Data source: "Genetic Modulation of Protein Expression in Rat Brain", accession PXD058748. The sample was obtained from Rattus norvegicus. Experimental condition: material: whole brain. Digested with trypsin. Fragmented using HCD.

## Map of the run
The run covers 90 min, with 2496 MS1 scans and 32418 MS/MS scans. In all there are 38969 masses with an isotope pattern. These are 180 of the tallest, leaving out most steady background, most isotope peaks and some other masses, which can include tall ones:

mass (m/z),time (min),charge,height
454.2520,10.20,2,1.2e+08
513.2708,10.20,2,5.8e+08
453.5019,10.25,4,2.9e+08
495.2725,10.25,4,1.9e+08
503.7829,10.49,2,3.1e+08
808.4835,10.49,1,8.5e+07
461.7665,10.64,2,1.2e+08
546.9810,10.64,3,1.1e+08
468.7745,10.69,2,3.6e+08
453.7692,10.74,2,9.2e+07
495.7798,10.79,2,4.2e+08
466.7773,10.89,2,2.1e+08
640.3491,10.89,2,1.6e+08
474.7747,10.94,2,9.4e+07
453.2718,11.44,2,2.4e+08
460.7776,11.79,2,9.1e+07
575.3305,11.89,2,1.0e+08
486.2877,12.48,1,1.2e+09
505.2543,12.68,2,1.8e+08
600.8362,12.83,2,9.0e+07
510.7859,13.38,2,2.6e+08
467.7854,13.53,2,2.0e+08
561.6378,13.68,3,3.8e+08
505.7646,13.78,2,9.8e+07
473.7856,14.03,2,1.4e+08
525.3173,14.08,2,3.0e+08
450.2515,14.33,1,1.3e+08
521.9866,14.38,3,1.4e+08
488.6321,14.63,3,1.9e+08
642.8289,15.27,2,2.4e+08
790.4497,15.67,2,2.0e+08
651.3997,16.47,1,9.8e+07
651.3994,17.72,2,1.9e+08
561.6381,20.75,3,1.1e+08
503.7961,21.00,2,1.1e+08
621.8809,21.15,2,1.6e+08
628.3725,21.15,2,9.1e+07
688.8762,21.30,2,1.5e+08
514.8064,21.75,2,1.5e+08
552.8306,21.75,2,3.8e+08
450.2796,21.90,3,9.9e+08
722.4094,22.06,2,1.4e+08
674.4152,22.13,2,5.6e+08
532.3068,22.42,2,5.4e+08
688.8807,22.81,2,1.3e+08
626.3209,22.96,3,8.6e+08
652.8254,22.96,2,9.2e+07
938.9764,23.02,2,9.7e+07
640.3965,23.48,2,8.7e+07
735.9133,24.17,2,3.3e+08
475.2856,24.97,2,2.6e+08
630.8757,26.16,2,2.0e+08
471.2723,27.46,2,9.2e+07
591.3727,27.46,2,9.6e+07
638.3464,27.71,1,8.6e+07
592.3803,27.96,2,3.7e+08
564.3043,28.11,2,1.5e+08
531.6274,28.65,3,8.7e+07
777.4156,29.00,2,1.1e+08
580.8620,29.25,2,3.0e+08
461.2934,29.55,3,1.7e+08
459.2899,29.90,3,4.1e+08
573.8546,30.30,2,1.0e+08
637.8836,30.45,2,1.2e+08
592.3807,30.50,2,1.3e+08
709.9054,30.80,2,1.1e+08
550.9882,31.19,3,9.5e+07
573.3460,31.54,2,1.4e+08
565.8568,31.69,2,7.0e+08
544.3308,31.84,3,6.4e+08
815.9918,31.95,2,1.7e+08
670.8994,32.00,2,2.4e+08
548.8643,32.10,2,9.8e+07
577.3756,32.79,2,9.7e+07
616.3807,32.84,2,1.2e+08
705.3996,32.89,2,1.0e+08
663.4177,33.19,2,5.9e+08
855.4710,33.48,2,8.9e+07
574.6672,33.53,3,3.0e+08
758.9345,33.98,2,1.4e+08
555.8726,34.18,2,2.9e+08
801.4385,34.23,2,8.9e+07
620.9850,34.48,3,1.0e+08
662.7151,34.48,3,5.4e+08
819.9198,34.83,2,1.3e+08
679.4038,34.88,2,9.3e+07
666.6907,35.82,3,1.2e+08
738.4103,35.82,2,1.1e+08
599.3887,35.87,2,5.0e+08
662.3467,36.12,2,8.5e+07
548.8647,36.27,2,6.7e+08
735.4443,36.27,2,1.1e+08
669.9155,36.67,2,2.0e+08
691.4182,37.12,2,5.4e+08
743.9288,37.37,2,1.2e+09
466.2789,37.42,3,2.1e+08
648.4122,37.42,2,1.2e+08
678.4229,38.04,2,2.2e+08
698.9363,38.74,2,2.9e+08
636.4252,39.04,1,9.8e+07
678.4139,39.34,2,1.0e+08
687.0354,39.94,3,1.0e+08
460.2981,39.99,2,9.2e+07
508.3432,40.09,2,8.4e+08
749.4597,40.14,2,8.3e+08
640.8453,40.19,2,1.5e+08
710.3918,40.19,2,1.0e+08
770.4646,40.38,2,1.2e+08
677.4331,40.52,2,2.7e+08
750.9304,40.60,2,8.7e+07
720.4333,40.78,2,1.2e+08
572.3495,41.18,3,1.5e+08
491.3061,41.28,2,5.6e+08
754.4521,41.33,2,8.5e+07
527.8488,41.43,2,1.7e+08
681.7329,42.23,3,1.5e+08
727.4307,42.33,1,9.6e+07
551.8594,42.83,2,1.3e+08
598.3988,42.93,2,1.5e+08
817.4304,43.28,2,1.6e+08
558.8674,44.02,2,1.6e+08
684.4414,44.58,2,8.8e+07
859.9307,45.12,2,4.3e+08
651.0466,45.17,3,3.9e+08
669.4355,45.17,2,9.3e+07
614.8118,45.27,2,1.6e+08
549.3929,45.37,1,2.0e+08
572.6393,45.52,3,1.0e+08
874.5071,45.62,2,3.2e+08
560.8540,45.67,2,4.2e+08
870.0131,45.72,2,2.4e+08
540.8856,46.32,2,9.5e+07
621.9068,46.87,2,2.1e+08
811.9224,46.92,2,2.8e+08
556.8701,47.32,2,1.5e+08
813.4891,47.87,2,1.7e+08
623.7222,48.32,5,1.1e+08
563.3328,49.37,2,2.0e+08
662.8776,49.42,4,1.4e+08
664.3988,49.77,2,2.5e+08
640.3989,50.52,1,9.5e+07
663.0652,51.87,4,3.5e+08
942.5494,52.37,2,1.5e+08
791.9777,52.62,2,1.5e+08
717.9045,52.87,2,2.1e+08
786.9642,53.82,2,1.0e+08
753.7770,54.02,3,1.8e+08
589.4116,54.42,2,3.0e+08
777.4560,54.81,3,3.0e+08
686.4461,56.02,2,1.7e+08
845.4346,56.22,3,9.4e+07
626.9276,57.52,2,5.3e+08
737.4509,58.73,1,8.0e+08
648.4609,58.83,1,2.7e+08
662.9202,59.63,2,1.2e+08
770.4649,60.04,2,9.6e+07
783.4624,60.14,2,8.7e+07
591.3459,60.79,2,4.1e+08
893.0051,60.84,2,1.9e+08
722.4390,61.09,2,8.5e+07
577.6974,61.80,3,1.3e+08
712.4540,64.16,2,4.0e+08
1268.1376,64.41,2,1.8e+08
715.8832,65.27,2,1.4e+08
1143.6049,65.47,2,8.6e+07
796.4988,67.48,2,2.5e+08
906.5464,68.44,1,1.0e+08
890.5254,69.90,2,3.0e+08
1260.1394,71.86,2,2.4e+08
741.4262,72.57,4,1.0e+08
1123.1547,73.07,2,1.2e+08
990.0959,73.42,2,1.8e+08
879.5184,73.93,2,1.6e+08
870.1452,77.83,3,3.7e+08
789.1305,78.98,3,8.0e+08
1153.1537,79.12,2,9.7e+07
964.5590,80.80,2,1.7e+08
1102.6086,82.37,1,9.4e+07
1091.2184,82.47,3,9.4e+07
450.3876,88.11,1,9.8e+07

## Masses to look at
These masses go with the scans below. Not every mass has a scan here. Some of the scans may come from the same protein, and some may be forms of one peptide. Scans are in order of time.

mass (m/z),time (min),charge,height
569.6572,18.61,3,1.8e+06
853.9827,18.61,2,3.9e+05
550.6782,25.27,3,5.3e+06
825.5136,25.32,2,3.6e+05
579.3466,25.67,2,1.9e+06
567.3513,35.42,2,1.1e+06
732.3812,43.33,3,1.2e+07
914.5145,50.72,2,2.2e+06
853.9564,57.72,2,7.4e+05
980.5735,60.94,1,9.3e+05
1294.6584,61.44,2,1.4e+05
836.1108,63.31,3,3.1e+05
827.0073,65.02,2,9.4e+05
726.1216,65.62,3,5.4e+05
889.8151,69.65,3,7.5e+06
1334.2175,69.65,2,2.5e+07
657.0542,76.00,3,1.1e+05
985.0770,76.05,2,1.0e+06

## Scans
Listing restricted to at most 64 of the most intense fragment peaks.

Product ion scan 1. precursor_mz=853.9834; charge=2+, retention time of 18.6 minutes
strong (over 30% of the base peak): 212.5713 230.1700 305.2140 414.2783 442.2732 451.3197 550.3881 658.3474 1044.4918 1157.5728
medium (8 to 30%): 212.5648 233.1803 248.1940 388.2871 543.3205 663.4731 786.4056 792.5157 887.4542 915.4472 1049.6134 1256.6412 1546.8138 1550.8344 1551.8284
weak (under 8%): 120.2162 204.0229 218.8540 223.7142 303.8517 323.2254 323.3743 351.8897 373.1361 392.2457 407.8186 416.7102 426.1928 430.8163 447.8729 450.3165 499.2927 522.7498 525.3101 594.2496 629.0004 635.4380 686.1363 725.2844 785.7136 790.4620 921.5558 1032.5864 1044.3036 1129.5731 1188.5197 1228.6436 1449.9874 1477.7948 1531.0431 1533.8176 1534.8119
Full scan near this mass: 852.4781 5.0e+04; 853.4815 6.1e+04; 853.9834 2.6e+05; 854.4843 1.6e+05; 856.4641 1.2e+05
Labelled peaks: 451.3197 y1 | 550.3881 y2 | 663.4731 y3 | 792.5157 y4 | 921.5558 y5 | 1049.6134 y6 | 525.3101 y6++ | 442.2732 b1 | 543.3205 b2 | 658.3474 b3 | 786.4056 b4 | 915.4472 b5 | 1044.4918 b6 | 522.7498 b6++ | 1157.5728 b7 | 1256.6412 b8 | 1032.5864 y6-NH3 | 414.2783 a1 | 887.4542 a5 | 1129.5731 a7 | 1228.6436 a8 | 373.1361 int. DQE | 305.2140 tag ion
Top hit: [+304.2071]-HTDQEELVK[+304.2071], very strong
Protein: Collagen alpha-3(VI) chain (Col6a3, A0A8I6AHL9)

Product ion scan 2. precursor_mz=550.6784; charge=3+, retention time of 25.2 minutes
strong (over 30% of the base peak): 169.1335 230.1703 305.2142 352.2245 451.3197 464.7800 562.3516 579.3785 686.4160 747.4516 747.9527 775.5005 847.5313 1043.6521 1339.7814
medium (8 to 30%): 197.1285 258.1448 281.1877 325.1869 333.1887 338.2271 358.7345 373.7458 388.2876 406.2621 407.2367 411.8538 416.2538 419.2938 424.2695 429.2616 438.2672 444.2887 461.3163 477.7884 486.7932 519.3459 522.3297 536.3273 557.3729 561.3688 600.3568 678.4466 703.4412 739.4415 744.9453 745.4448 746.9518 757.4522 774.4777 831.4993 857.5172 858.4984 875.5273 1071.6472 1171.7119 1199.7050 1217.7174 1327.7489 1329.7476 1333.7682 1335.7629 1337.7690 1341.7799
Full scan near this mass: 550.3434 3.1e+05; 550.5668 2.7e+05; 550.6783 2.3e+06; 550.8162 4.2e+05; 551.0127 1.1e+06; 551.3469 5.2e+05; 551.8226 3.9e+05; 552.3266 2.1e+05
Labelled peaks: 451.3197 y1 | 579.3785 y2 | 678.4466 y3 | 775.5005 y4 | 461.3163 b1 | 703.4412 b3 | 352.2245 b3++ | 774.4777 b4 | 875.5273 b5 | 438.2672 b5++ | 486.7932 b6++ | 1071.6472 b7 | 536.3273 b7++ | 1199.7050 b8 | 600.3568 b8++ | 561.3688 y2-H2O | 562.3516 y2-NH3 | 557.3729 b2-NH3 | 686.4160 b3-NH3 | 757.4522 b4-NH3 | 857.5172 b5-H2O | 858.4984 b5-NH3 | 429.2616 b5-H2O++ | 477.7884 b6-H2O++ | 847.5313 a5 | 1043.6521 a7 | 1171.7119 a8 | 169.1335 int. PV-CO | 197.1285 int. PV | 325.1869 int. PVQ | 305.2142 tag ion
Top hit: [+304.2071]-RLEATPVQK[+304.2071], very strong
Protein: MAP7 domain-containing protein 1 (Map7d1, A0A8I5ZM56)

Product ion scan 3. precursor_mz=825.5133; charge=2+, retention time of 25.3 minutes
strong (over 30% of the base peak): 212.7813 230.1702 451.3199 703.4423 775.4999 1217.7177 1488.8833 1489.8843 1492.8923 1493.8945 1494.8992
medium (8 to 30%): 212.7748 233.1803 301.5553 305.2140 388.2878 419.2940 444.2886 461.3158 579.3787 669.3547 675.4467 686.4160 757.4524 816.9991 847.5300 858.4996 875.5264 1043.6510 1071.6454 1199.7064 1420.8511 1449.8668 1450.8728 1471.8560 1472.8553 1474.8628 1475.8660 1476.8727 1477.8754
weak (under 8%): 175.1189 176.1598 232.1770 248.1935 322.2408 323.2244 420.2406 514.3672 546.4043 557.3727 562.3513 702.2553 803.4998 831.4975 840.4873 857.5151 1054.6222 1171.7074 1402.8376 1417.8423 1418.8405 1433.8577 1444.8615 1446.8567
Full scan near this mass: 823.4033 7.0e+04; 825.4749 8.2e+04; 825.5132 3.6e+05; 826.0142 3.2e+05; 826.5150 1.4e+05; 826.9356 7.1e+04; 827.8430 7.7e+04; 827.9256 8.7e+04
The same neutral mass as scan 2, in a different charge state and at about the same time. Recurring here: scan 2's b1, b3, b5, b7, b8, y1, y2 and y4.
Labelled peaks: 451.3199 y1 | 579.3787 y2 | 775.4999 y4 | 461.3158 b1 | 703.4423 b3 | 875.5264 b5 | 1071.6454 b7 | 1199.7064 b8 | 562.3513 y2-NH3 | 1171.7074 y8-H2O | 557.3727 b2-NH3 | 686.4160 b3-NH3 | 757.4524 b4-NH3 | 857.5151 b5-H2O | 858.4996 b5-NH3 | 1054.6222 b7-NH3 | 546.4043 a2 | 675.4467 a3 | 847.5300 a5 | 1043.6510 a7 | 816.9991 p-NH3++ | 305.2140 tag ion
Top hit: [+304.2071]-RLEATPVQK[+304.2071], very strong
Protein: MAP7 domain-containing protein 1 (Map7d1, A0A8I5ZM56)

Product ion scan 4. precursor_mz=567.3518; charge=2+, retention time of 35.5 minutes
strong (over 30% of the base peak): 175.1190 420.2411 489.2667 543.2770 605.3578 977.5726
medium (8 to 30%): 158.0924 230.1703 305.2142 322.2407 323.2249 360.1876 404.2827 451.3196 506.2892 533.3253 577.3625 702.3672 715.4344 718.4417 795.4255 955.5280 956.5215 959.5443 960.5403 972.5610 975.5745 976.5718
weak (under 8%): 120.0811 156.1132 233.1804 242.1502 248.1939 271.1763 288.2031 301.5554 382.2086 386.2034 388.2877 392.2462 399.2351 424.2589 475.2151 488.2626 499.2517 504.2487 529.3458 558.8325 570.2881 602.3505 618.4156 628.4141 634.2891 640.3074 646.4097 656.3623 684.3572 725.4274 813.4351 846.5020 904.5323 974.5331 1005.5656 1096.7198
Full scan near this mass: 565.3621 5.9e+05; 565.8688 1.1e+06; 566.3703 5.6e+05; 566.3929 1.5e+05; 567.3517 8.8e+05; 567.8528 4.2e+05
Labelled peaks: 175.1190 y1 | 288.2031 y2 | 529.3458 y4 | 628.4141 y5 | 392.2462 b1 | 506.2892 b2 | 605.3578 b3 | 718.4417 b4 | 846.5020 b5 | 158.0924 y1-NH3 | 271.1763 y2-NH3 | 399.2351 y3-NH3 | 725.4274 y6-NH3 | 489.2667 b2-NH3 | 577.3625 a3 | 305.2142 tag ion
Top hit: [+304.2071]-SNVLQLR, very strong
Protein: Neuronal pentraxin-1 (Nptx1, P47971)

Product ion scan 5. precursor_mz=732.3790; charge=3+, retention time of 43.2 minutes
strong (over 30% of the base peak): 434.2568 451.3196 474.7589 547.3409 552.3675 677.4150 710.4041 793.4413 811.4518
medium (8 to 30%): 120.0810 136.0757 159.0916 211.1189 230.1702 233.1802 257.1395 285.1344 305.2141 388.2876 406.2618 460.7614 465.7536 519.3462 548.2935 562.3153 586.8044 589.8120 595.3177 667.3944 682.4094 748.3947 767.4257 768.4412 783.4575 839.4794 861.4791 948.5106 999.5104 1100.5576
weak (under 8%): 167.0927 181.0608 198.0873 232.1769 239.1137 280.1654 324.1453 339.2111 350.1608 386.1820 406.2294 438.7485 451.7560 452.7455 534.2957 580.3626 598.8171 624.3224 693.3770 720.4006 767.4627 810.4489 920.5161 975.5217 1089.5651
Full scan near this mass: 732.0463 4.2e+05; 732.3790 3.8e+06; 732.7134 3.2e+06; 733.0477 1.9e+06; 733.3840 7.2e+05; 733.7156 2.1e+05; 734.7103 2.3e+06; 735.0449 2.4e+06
Labelled peaks: 451.3196 y1 | 552.3675 y2 | 667.3944 y3 | 768.4412 y4 | 839.4794 y5 | 999.5104 y6 | 1100.5576 y7 | 624.3224 y8++ | 434.2568 b1 | 547.3409 b2 | 710.4041 b3 | 811.4518 b4 | 948.5106 b5 | 474.7589 b5++ | 548.2935 b6++ | 598.8171 b7++ | 793.4413 b4-H2O | 465.7536 b5-H2O++ | 589.8120 b7-H2O++ | 406.2618 a1 | 519.3462 a2 | 682.4094 a3 | 783.4575 a4 | 920.5161 a5 | 211.1189 int. TH-CO | 239.1137 int. TH | 257.1395 int. HF-CO | 285.1344 int. HF | 386.1820 int. THF | 120.0810 Imm-F | 136.0757 Imm-Y | 305.2141 tag ion
Top hit: [+304.2071]-EIYTHFTC[+57.0215]ATDTK[+304.2071], very strong
Protein: Guanine nucleotide-binding protein G(i) subunit alpha-2 (Gnai2, P04897) (or a close relative)

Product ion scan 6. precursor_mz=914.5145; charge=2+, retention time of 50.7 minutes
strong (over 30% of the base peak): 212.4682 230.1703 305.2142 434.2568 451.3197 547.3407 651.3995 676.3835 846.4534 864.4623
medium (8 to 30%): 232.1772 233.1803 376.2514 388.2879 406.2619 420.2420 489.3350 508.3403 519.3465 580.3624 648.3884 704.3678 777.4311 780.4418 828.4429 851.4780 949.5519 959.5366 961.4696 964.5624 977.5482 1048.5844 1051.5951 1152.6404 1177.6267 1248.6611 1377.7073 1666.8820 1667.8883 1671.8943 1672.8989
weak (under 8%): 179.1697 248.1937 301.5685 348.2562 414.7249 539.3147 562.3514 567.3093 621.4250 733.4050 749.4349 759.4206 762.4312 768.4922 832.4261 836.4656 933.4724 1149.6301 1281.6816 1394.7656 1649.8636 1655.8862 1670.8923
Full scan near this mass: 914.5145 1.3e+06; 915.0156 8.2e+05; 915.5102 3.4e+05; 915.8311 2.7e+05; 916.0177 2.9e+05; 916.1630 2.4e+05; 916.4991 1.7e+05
Labelled peaks: 451.3197 y1 | 580.3624 y2 | 651.3995 y3 | 780.4418 y4 | 851.4780 y5 | 964.5624 y6 | 1051.5951 y7 | 1152.6404 y8 | 1281.6816 y9 | 1394.7656 y10 | 434.2568 b1 | 547.3407 b2 | 676.3835 b3 | 777.4311 b4 | 864.4623 b5 | 977.5482 b6 | 1048.5844 b7 | 1177.6267 b8 | 1248.6611 b9 | 1377.7073 b10 | 562.3514 y2-H2O | 762.4312 y4-H2O | 759.4206 b4-H2O | 846.4534 b5-H2O | 959.5366 b6-H2O | 406.2619 a1 | 519.3465 a2 | 648.3884 a3 | 749.4349 a4 | 836.4656 a5 | 949.5519 a6 | 1149.6301 a8 | 305.2142 tag ion
Top hit: [+304.2071]-ELETSLAEAEK[+304.2071], very strong
Protein: Golgin B1 (Golgb1, G3V6A8)

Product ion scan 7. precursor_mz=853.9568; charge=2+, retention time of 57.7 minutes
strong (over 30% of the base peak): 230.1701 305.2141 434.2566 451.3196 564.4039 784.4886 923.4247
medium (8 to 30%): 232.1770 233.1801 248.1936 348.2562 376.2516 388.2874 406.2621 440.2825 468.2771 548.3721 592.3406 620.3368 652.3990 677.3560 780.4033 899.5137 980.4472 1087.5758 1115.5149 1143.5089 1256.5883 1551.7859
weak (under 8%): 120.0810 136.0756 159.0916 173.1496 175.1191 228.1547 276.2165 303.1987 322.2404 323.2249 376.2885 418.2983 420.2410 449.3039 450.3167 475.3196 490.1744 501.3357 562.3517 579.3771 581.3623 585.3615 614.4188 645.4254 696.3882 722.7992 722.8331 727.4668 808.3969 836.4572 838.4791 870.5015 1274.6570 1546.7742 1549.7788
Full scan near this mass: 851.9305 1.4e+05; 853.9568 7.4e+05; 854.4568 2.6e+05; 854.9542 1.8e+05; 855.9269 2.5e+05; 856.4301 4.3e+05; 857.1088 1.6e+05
Labelled peaks: 451.3196 y1 | 564.4039 y2 | 727.4668 y3 | 784.4886 y4 | 899.5137 y5 | 1087.5758 y7 | 434.2566 b1 | 620.3368 b2 | 677.3560 b3 | 808.3969 b4 | 923.4247 b5 | 980.4472 b6 | 1143.5089 b7 | 1256.5883 b8 | 406.2621 a1 | 592.3406 a2 | 780.4033 a4 | 1115.5149 a7 | 490.1744 int. WGMD | 136.0756 Imm-Y | 159.0916 Imm-W | 305.2141 tag ion
Top hit: [+304.2071]-EWGMDGYIK[+304.2071], very strong
Protein: Procathepsin L (Ctsl, P07154)

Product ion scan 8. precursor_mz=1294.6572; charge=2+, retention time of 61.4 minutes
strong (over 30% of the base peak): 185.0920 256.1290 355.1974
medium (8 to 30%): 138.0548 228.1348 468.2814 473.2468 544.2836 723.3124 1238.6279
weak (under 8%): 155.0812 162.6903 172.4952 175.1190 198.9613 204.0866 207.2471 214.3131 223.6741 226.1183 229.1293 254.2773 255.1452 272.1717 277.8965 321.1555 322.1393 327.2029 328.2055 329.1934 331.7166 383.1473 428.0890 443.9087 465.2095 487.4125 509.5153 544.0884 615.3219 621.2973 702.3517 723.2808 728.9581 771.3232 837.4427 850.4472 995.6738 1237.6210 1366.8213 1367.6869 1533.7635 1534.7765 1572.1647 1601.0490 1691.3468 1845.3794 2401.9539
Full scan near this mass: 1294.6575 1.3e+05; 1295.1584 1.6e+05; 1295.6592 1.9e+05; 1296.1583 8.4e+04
Labelled peaks: 175.1190 y1 | 272.1717 y2 | 329.1934 y3 | 473.2468 y5 | 544.2836 y6 | 615.3219 y7 | 702.3517 y8 | 1237.6210 y15 | 1533.7635 y19 | 185.0920 b2 | 256.1290 b3 | 355.1974 b4 | 468.2814 b5 | 255.1452 y2-NH3 | 228.1348 a3 | 327.2029 a4 | 155.0812 int. GP | 226.1183 int. PAG | 1534.7765 y19 iso1
Top hit: [+42.0106]-AAAVLSGPTTGSPAGAPGGPGGLSAAGSGPR, strong
Protein: Proline-, glutamic acid- and leucine-rich protein 1 (Pelp1, A0A0G2JSQ9)

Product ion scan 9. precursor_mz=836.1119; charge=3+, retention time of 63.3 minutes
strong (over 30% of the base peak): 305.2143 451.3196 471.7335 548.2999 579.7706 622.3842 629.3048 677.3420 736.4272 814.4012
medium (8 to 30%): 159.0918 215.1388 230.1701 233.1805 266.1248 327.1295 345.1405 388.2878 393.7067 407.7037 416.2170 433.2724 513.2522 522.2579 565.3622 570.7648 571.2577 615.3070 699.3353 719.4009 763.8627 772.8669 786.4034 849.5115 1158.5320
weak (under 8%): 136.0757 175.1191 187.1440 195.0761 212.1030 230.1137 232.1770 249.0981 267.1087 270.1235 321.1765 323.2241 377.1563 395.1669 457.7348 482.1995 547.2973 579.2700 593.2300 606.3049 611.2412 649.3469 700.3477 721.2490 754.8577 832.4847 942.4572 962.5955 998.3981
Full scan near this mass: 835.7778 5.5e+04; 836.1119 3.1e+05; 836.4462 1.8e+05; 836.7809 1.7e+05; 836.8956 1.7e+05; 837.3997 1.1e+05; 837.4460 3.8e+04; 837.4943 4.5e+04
Labelled peaks: 451.3196 y1 | 565.3622 y2 | 622.3842 y3 | 736.4272 y4 | 849.5115 y5 | 962.5955 y6 | 433.2724 b1 | 548.2999 b2 | 677.3420 b3 | 814.4012 b4 | 407.7037 b4++ | 942.4572 b5 | 471.7335 b5++ | 522.2579 b6++ | 1158.5320 b7 | 579.7706 b7++ | 629.3048 b8++ | 772.8669 b10++ | 719.4009 y4-NH3 | 832.4847 y5-NH3 | 513.2522 b6-H2O++ | 570.7648 b7-H2O++ | 571.2577 b7-NH3++ | 763.8627 b10-H2O++ | 649.3469 a3 | 786.4034 a4 | 187.1440 int. TL-CO | 212.1030 int. QT-H2O | 215.1388 int. TL | 230.1137 int. QT | 249.0981 int. EH-H2O | 266.1248 int. HQ | 267.1087 int. EH | 327.1295 int. QTD-H2O | 345.1405 int. QTD | 377.1563 int. EHQ-H2O | 395.1669 int. EHQ | 482.1995 int. HQTD | 159.0918 Imm-W | 305.2143 tag ion
Top hit: [+304.2071]-QDEHQTDVWTLLNGNK[+304.2071], very strong
Protein: Selenoprotein P (Selenop, P25236)

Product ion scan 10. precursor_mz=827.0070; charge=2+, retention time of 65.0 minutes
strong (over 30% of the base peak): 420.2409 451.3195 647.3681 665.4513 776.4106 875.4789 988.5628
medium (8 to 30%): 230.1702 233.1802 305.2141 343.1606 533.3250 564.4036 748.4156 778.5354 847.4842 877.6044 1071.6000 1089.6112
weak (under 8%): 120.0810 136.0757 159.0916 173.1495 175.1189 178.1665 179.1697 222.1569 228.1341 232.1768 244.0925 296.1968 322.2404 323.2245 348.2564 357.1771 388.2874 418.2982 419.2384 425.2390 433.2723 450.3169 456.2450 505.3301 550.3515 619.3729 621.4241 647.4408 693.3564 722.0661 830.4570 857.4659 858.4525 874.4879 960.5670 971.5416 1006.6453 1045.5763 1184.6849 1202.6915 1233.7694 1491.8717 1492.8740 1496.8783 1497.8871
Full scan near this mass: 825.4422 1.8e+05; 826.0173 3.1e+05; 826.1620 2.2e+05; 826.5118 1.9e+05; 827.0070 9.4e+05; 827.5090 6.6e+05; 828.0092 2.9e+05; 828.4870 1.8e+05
Labelled peaks: 451.3195 y1 | 564.4036 y2 | 665.4513 y3 | 778.5354 y4 | 877.6044 y5 | 1006.6453 y6 | 1233.7694 y8 | 420.2409 b1 | 533.3250 b2 | 647.3681 b3 | 776.4106 b4 | 875.4789 b5 | 988.5628 b6 | 1089.6112 b7 | 1202.6915 b8 | 647.4408 y3-H2O | 857.4659 b5-H2O | 858.4525 b5-NH3 | 971.5416 b6-NH3 | 1071.6000 b7-H2O | 1184.6849 b8-H2O | 505.3301 a2 | 619.3729 a3 | 748.4156 a4 | 847.4842 a5 | 960.5670 a6 | 228.1341 int. LN | 244.0925 int. NE | 343.1606 int. NEV | 357.1771 int. LNE | 456.2450 int. LNEV | 305.2141 tag ion
Top hit: [+304.2071]-DLNEVITIK[+304.2071], very strong
Protein: Golgin B1 (Golgb1, G3V6A8)

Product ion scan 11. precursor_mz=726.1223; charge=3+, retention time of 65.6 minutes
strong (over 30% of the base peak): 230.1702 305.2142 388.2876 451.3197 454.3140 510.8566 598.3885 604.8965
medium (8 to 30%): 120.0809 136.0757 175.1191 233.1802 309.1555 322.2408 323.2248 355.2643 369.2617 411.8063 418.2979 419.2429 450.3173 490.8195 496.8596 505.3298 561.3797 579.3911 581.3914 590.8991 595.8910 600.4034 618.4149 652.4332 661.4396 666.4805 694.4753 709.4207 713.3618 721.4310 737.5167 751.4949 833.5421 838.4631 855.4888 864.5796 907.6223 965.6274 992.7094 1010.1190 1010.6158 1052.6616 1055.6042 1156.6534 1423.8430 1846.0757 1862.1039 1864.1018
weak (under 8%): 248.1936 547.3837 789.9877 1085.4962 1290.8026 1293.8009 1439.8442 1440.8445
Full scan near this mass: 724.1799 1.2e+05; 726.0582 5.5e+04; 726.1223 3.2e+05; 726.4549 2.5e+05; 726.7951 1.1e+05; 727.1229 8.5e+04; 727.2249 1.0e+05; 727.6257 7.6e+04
Labelled peaks: 451.3197 y1 | 598.3885 y2 | 855.4888 y4 | 1055.6042 y6 | 1156.6534 y7 | 1439.8442 y10 | 737.5167 b1 | 369.2617 b1++ | 907.6223 b3 | 454.3140 b3++ | 510.8566 b4++ | 561.3797 b5++ | 604.8965 b6++ | 661.4396 b7++ | 789.9877 b9++ | 709.4207 y3-H2O | 838.4631 y4-NH3 | 419.2429 y4-H2O++ | 595.8910 b6-H2O++ | 652.4332 b7-H2O++ | 120.0809 Imm-F | 305.2142 tag ion | 1440.8445 y10 iso1
Top hit: [+304.2071]-K[+304.2071]LGITSLQEFK[+304.2071], very strong
Protein: Tumor protein D52 (Tpd52, A0A8I6A6K8)

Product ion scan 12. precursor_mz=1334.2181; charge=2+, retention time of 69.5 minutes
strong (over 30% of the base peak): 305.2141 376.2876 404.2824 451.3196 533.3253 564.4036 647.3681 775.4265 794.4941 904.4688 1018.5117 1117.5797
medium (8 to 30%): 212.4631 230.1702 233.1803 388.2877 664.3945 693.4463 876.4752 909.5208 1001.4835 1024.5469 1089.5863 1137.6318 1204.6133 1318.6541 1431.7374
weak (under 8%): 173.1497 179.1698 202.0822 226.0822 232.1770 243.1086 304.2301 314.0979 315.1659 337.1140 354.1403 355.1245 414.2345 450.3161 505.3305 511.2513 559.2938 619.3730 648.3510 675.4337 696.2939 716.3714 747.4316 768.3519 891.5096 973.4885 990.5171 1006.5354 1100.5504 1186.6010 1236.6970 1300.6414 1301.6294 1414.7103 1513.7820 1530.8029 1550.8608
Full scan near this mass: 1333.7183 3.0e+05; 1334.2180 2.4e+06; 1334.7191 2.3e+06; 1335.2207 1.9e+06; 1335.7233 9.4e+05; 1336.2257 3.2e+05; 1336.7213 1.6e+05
Labelled peaks: 451.3196 y1 | 564.4036 y2 | 693.4463 y3 | 794.4941 y4 | 909.5208 y5 | 1024.5469 y6 | 1137.6318 y7 | 1236.6970 y8 | 1550.8608 y11 | 404.2824 b1 | 533.3253 b2 | 647.3681 b3 | 775.4265 b4 | 904.4688 b5 | 1018.5117 b6 | 1117.5797 b7 | 1204.6133 b8 | 1318.6541 b9 | 1431.7374 b10 | 1530.8029 b11 | 675.4337 y3-H2O | 891.5096 y5-H2O | 1006.5354 y6-H2O | 1001.4835 b6-NH3 | 1100.5504 b7-NH3 | 1186.6010 b8-H2O | 1300.6414 b9-H2O | 1301.6294 b9-NH3 | 1414.7103 b10-NH3 | 1513.7820 b11-NH3 | 376.2876 a1 | 505.3305 a2 | 619.3730 a3 | 747.4316 a4 | 876.4752 a5 | 990.5171 a6 | 1089.5863 a7 | 202.0822 int. SN | 243.1086 int. NQ | 315.1659 int. SNL | 414.2345 int. VSNL | 305.2141 tag ion
Top hit: [+304.2071]-VENQENVSNLVIDDTELK[+304.2071], very strong
Protein: Adenylyl cyclase-associated protein 1 (Cap1, Q08163)

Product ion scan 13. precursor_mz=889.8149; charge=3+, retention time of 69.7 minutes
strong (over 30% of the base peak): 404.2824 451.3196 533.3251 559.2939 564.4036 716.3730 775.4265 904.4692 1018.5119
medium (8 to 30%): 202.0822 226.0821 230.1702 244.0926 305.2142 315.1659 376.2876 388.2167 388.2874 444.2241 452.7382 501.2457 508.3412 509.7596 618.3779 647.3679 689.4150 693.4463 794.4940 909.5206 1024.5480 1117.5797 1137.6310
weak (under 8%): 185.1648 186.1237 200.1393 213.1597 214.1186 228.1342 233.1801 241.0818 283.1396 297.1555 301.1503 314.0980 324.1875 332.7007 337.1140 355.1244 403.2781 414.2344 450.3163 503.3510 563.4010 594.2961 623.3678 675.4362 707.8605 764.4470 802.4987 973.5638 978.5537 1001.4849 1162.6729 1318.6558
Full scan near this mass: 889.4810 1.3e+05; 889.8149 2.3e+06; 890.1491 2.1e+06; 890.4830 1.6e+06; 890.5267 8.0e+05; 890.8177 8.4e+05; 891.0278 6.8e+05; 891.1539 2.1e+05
The same neutral mass as scan 12, in a different charge state and at about the same time. Shared peaks include scan 12's b9, y1, y2, y3, y4, y5, y6 and y7.
Labelled peaks: 451.3196 y1 | 564.4036 y2 | 693.4463 y3 | 794.4940 y4 | 909.5206 y5 | 1024.5480 y6 | 1137.6310 y7 | 404.2824 b1 | 533.3251 b2 | 647.3679 b3 | 775.4265 b4 | 904.4692 b5 | 1018.5119 b6 | 1117.5797 b7 | 1318.6558 b9 | 675.4362 y3-H2O | 1001.4849 b6-NH3 | 376.2876 a1 | 185.1648 int. LV-CO | 186.1237 int. NV-CO | 200.1393 int. NL-CO | 202.0822 int. SN | 213.1597 int. LV | 214.1186 int. NV | 226.0821 int. EN-H2O | 228.1342 int. NL | 244.0926 int. EN | 283.1396 int. NVS-H2O | 297.1555 int. SNL-H2O | 301.1503 int. NVS | 315.1659 int. SNL | 414.2344 int. VSNL | 305.2142 tag ion
Top hit: [+304.2071]-VENQENVSNLVIDDTELK[+304.2071], very strong
Protein: Adenylyl cyclase-associated protein 1 (Cap1, Q08163)
Looks chimeric with: [+304.2071]-VVDALGNAIDGK[+304.2071] [z=2] - 503.3510 b2 | 508.3412 y2 | 618.3779 b3 | 623.3678 y3 | 689.4150 b4 | 802.4987 b5 | 973.5638 b7 | 978.5537 y7 | 1162.6729 y9

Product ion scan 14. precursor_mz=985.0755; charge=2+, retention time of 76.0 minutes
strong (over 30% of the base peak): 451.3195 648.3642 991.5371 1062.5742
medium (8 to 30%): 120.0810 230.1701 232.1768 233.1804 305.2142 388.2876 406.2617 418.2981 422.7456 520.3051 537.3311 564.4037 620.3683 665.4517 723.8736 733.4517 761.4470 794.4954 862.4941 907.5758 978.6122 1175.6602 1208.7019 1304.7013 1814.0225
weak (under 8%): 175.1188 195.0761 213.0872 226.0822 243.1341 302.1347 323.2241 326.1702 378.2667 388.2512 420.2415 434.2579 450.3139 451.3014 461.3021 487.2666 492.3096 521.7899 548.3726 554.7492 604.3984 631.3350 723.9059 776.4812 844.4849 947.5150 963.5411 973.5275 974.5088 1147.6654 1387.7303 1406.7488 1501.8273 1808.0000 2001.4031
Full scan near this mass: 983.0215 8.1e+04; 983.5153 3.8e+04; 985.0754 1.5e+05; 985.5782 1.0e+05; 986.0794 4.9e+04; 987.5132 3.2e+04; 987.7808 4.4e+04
Labelled peaks: 451.3195 y1 | 564.4037 y2 | 665.4517 y3 | 794.4954 y4 | 907.5758 y5 | 978.6122 y6 | 1208.7019 y8 | 406.2617 b1 | 520.3051 b2 | 648.3642 b3 | 761.4470 b4 | 862.4941 b5 | 991.5371 b6 | 1062.5742 b7 | 1175.6602 b8 | 1304.7013 b9 | 776.4812 y4-H2O | 631.3350 b3-NH3 | 844.4849 b5-H2O | 973.5275 b6-H2O | 974.5088 b6-NH3 | 1387.7303 b10-H2O | 378.2667 a1 | 492.3096 a2 | 620.3683 a3 | 733.4517 a4 | 963.5411 a6 | 1147.6654 a8 | 243.1341 int. LE | 302.1347 int. TEA | 305.2142 tag ion
Top hit: [+304.2071]-TNQLTEALETIK[+304.2071], very strong
Protein: Golgin B1 (Golgb1, G3V6A8)

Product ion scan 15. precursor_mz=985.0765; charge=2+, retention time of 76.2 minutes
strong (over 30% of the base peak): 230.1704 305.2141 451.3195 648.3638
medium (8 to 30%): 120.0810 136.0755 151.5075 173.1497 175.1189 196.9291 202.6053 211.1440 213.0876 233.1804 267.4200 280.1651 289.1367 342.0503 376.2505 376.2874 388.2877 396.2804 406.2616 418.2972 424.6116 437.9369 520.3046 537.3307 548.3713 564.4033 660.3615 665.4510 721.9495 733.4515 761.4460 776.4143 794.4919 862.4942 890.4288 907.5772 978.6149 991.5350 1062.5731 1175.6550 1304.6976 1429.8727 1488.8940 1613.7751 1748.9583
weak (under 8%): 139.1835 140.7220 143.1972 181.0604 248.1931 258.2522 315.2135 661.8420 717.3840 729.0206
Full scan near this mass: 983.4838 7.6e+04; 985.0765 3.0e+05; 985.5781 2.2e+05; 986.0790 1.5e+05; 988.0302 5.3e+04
The same precursor as scan 14 and at about the same time. Shared peaks include that scan's b8, b9, y1, y2, y3, y4, y5 and y6.
Labelled peaks: 451.3195 y1 | 564.4033 y2 | 665.4510 y3 | 794.4919 y4 | 907.5772 y5 | 978.6149 y6 | 406.2616 b1 | 520.3046 b2 | 648.3638 b3 | 761.4460 b4 | 862.4942 b5 | 991.5350 b6 | 1062.5731 b7 | 1175.6550 b8 | 1304.6976 b9 | 733.4515 a4 | 305.2141 tag ion
Top hit: [+304.2071]-TNQLTEALETIK[+304.2071], very strong
Protein: Golgin B1 (Golgb1, G3V6A8)

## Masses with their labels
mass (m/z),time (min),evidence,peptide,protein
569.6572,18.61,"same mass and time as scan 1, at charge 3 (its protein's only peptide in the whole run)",[+304.2071]-HTDQEELVK[+304.2071],Col6a3 (rests on one peptide)
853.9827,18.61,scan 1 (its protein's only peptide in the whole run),[+304.2071]-HTDQEELVK[+304.2071],Col6a3 (rests on one peptide)
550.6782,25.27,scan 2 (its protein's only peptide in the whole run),[+304.2071]-RLEATPVQK[+304.2071],Map7d1 (rests on one peptide)
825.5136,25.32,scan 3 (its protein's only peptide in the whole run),[+304.2071]-RLEATPVQK[+304.2071],Map7d1 (rests on one peptide)
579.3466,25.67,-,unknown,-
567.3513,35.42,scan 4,[+304.2071]-SNVLQLR,Nptx1
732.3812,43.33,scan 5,[+304.2071]-EIYTHFTC[+57.0215]ATDTK[+304.2071],Gnai2 (or a close relative)
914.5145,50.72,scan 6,[+304.2071]-ELETSLAEAEK[+304.2071],Golgb1
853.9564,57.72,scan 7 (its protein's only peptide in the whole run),[+304.2071]-EWGMDGYIK[+304.2071],Ctsl (rests on one peptide)
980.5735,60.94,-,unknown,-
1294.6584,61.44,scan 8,[+42.0106]-AAAVLSGPTTGSPAGAPGGPGGLSAAGSGPR,Pelp1
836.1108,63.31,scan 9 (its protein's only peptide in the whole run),[+304.2071]-QDEHQTDVWTLLNGNK[+304.2071],Selenop (rests on one peptide)
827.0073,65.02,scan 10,[+304.2071]-DLNEVITIK[+304.2071],Golgb1
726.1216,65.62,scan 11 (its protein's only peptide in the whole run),[+304.2071]-K[+304.2071]LGITSLQEFK[+304.2071],Tpd52 (rests on one peptide)
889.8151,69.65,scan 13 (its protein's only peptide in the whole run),[+304.2071]-VENQENVSNLVIDDTELK[+304.2071],Cap1 (rests on one peptide)
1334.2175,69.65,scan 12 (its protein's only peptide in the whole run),[+304.2071]-VENQENVSNLVIDDTELK[+304.2071],Cap1 (rests on one peptide)
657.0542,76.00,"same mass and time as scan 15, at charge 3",[+304.2071]-TNQLTEALETIK[+304.2071],Golgb1
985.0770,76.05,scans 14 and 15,[+304.2071]-TNQLTEALETIK[+304.2071],Golgb1

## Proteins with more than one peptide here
- Scans 6, 10, 14 and 15: 3 peptides of Golgin B1 (Golgb1, G3V6A8). These scans cover residues 760-770, 2415-2426 and 2516-2524 of its 3228 residues.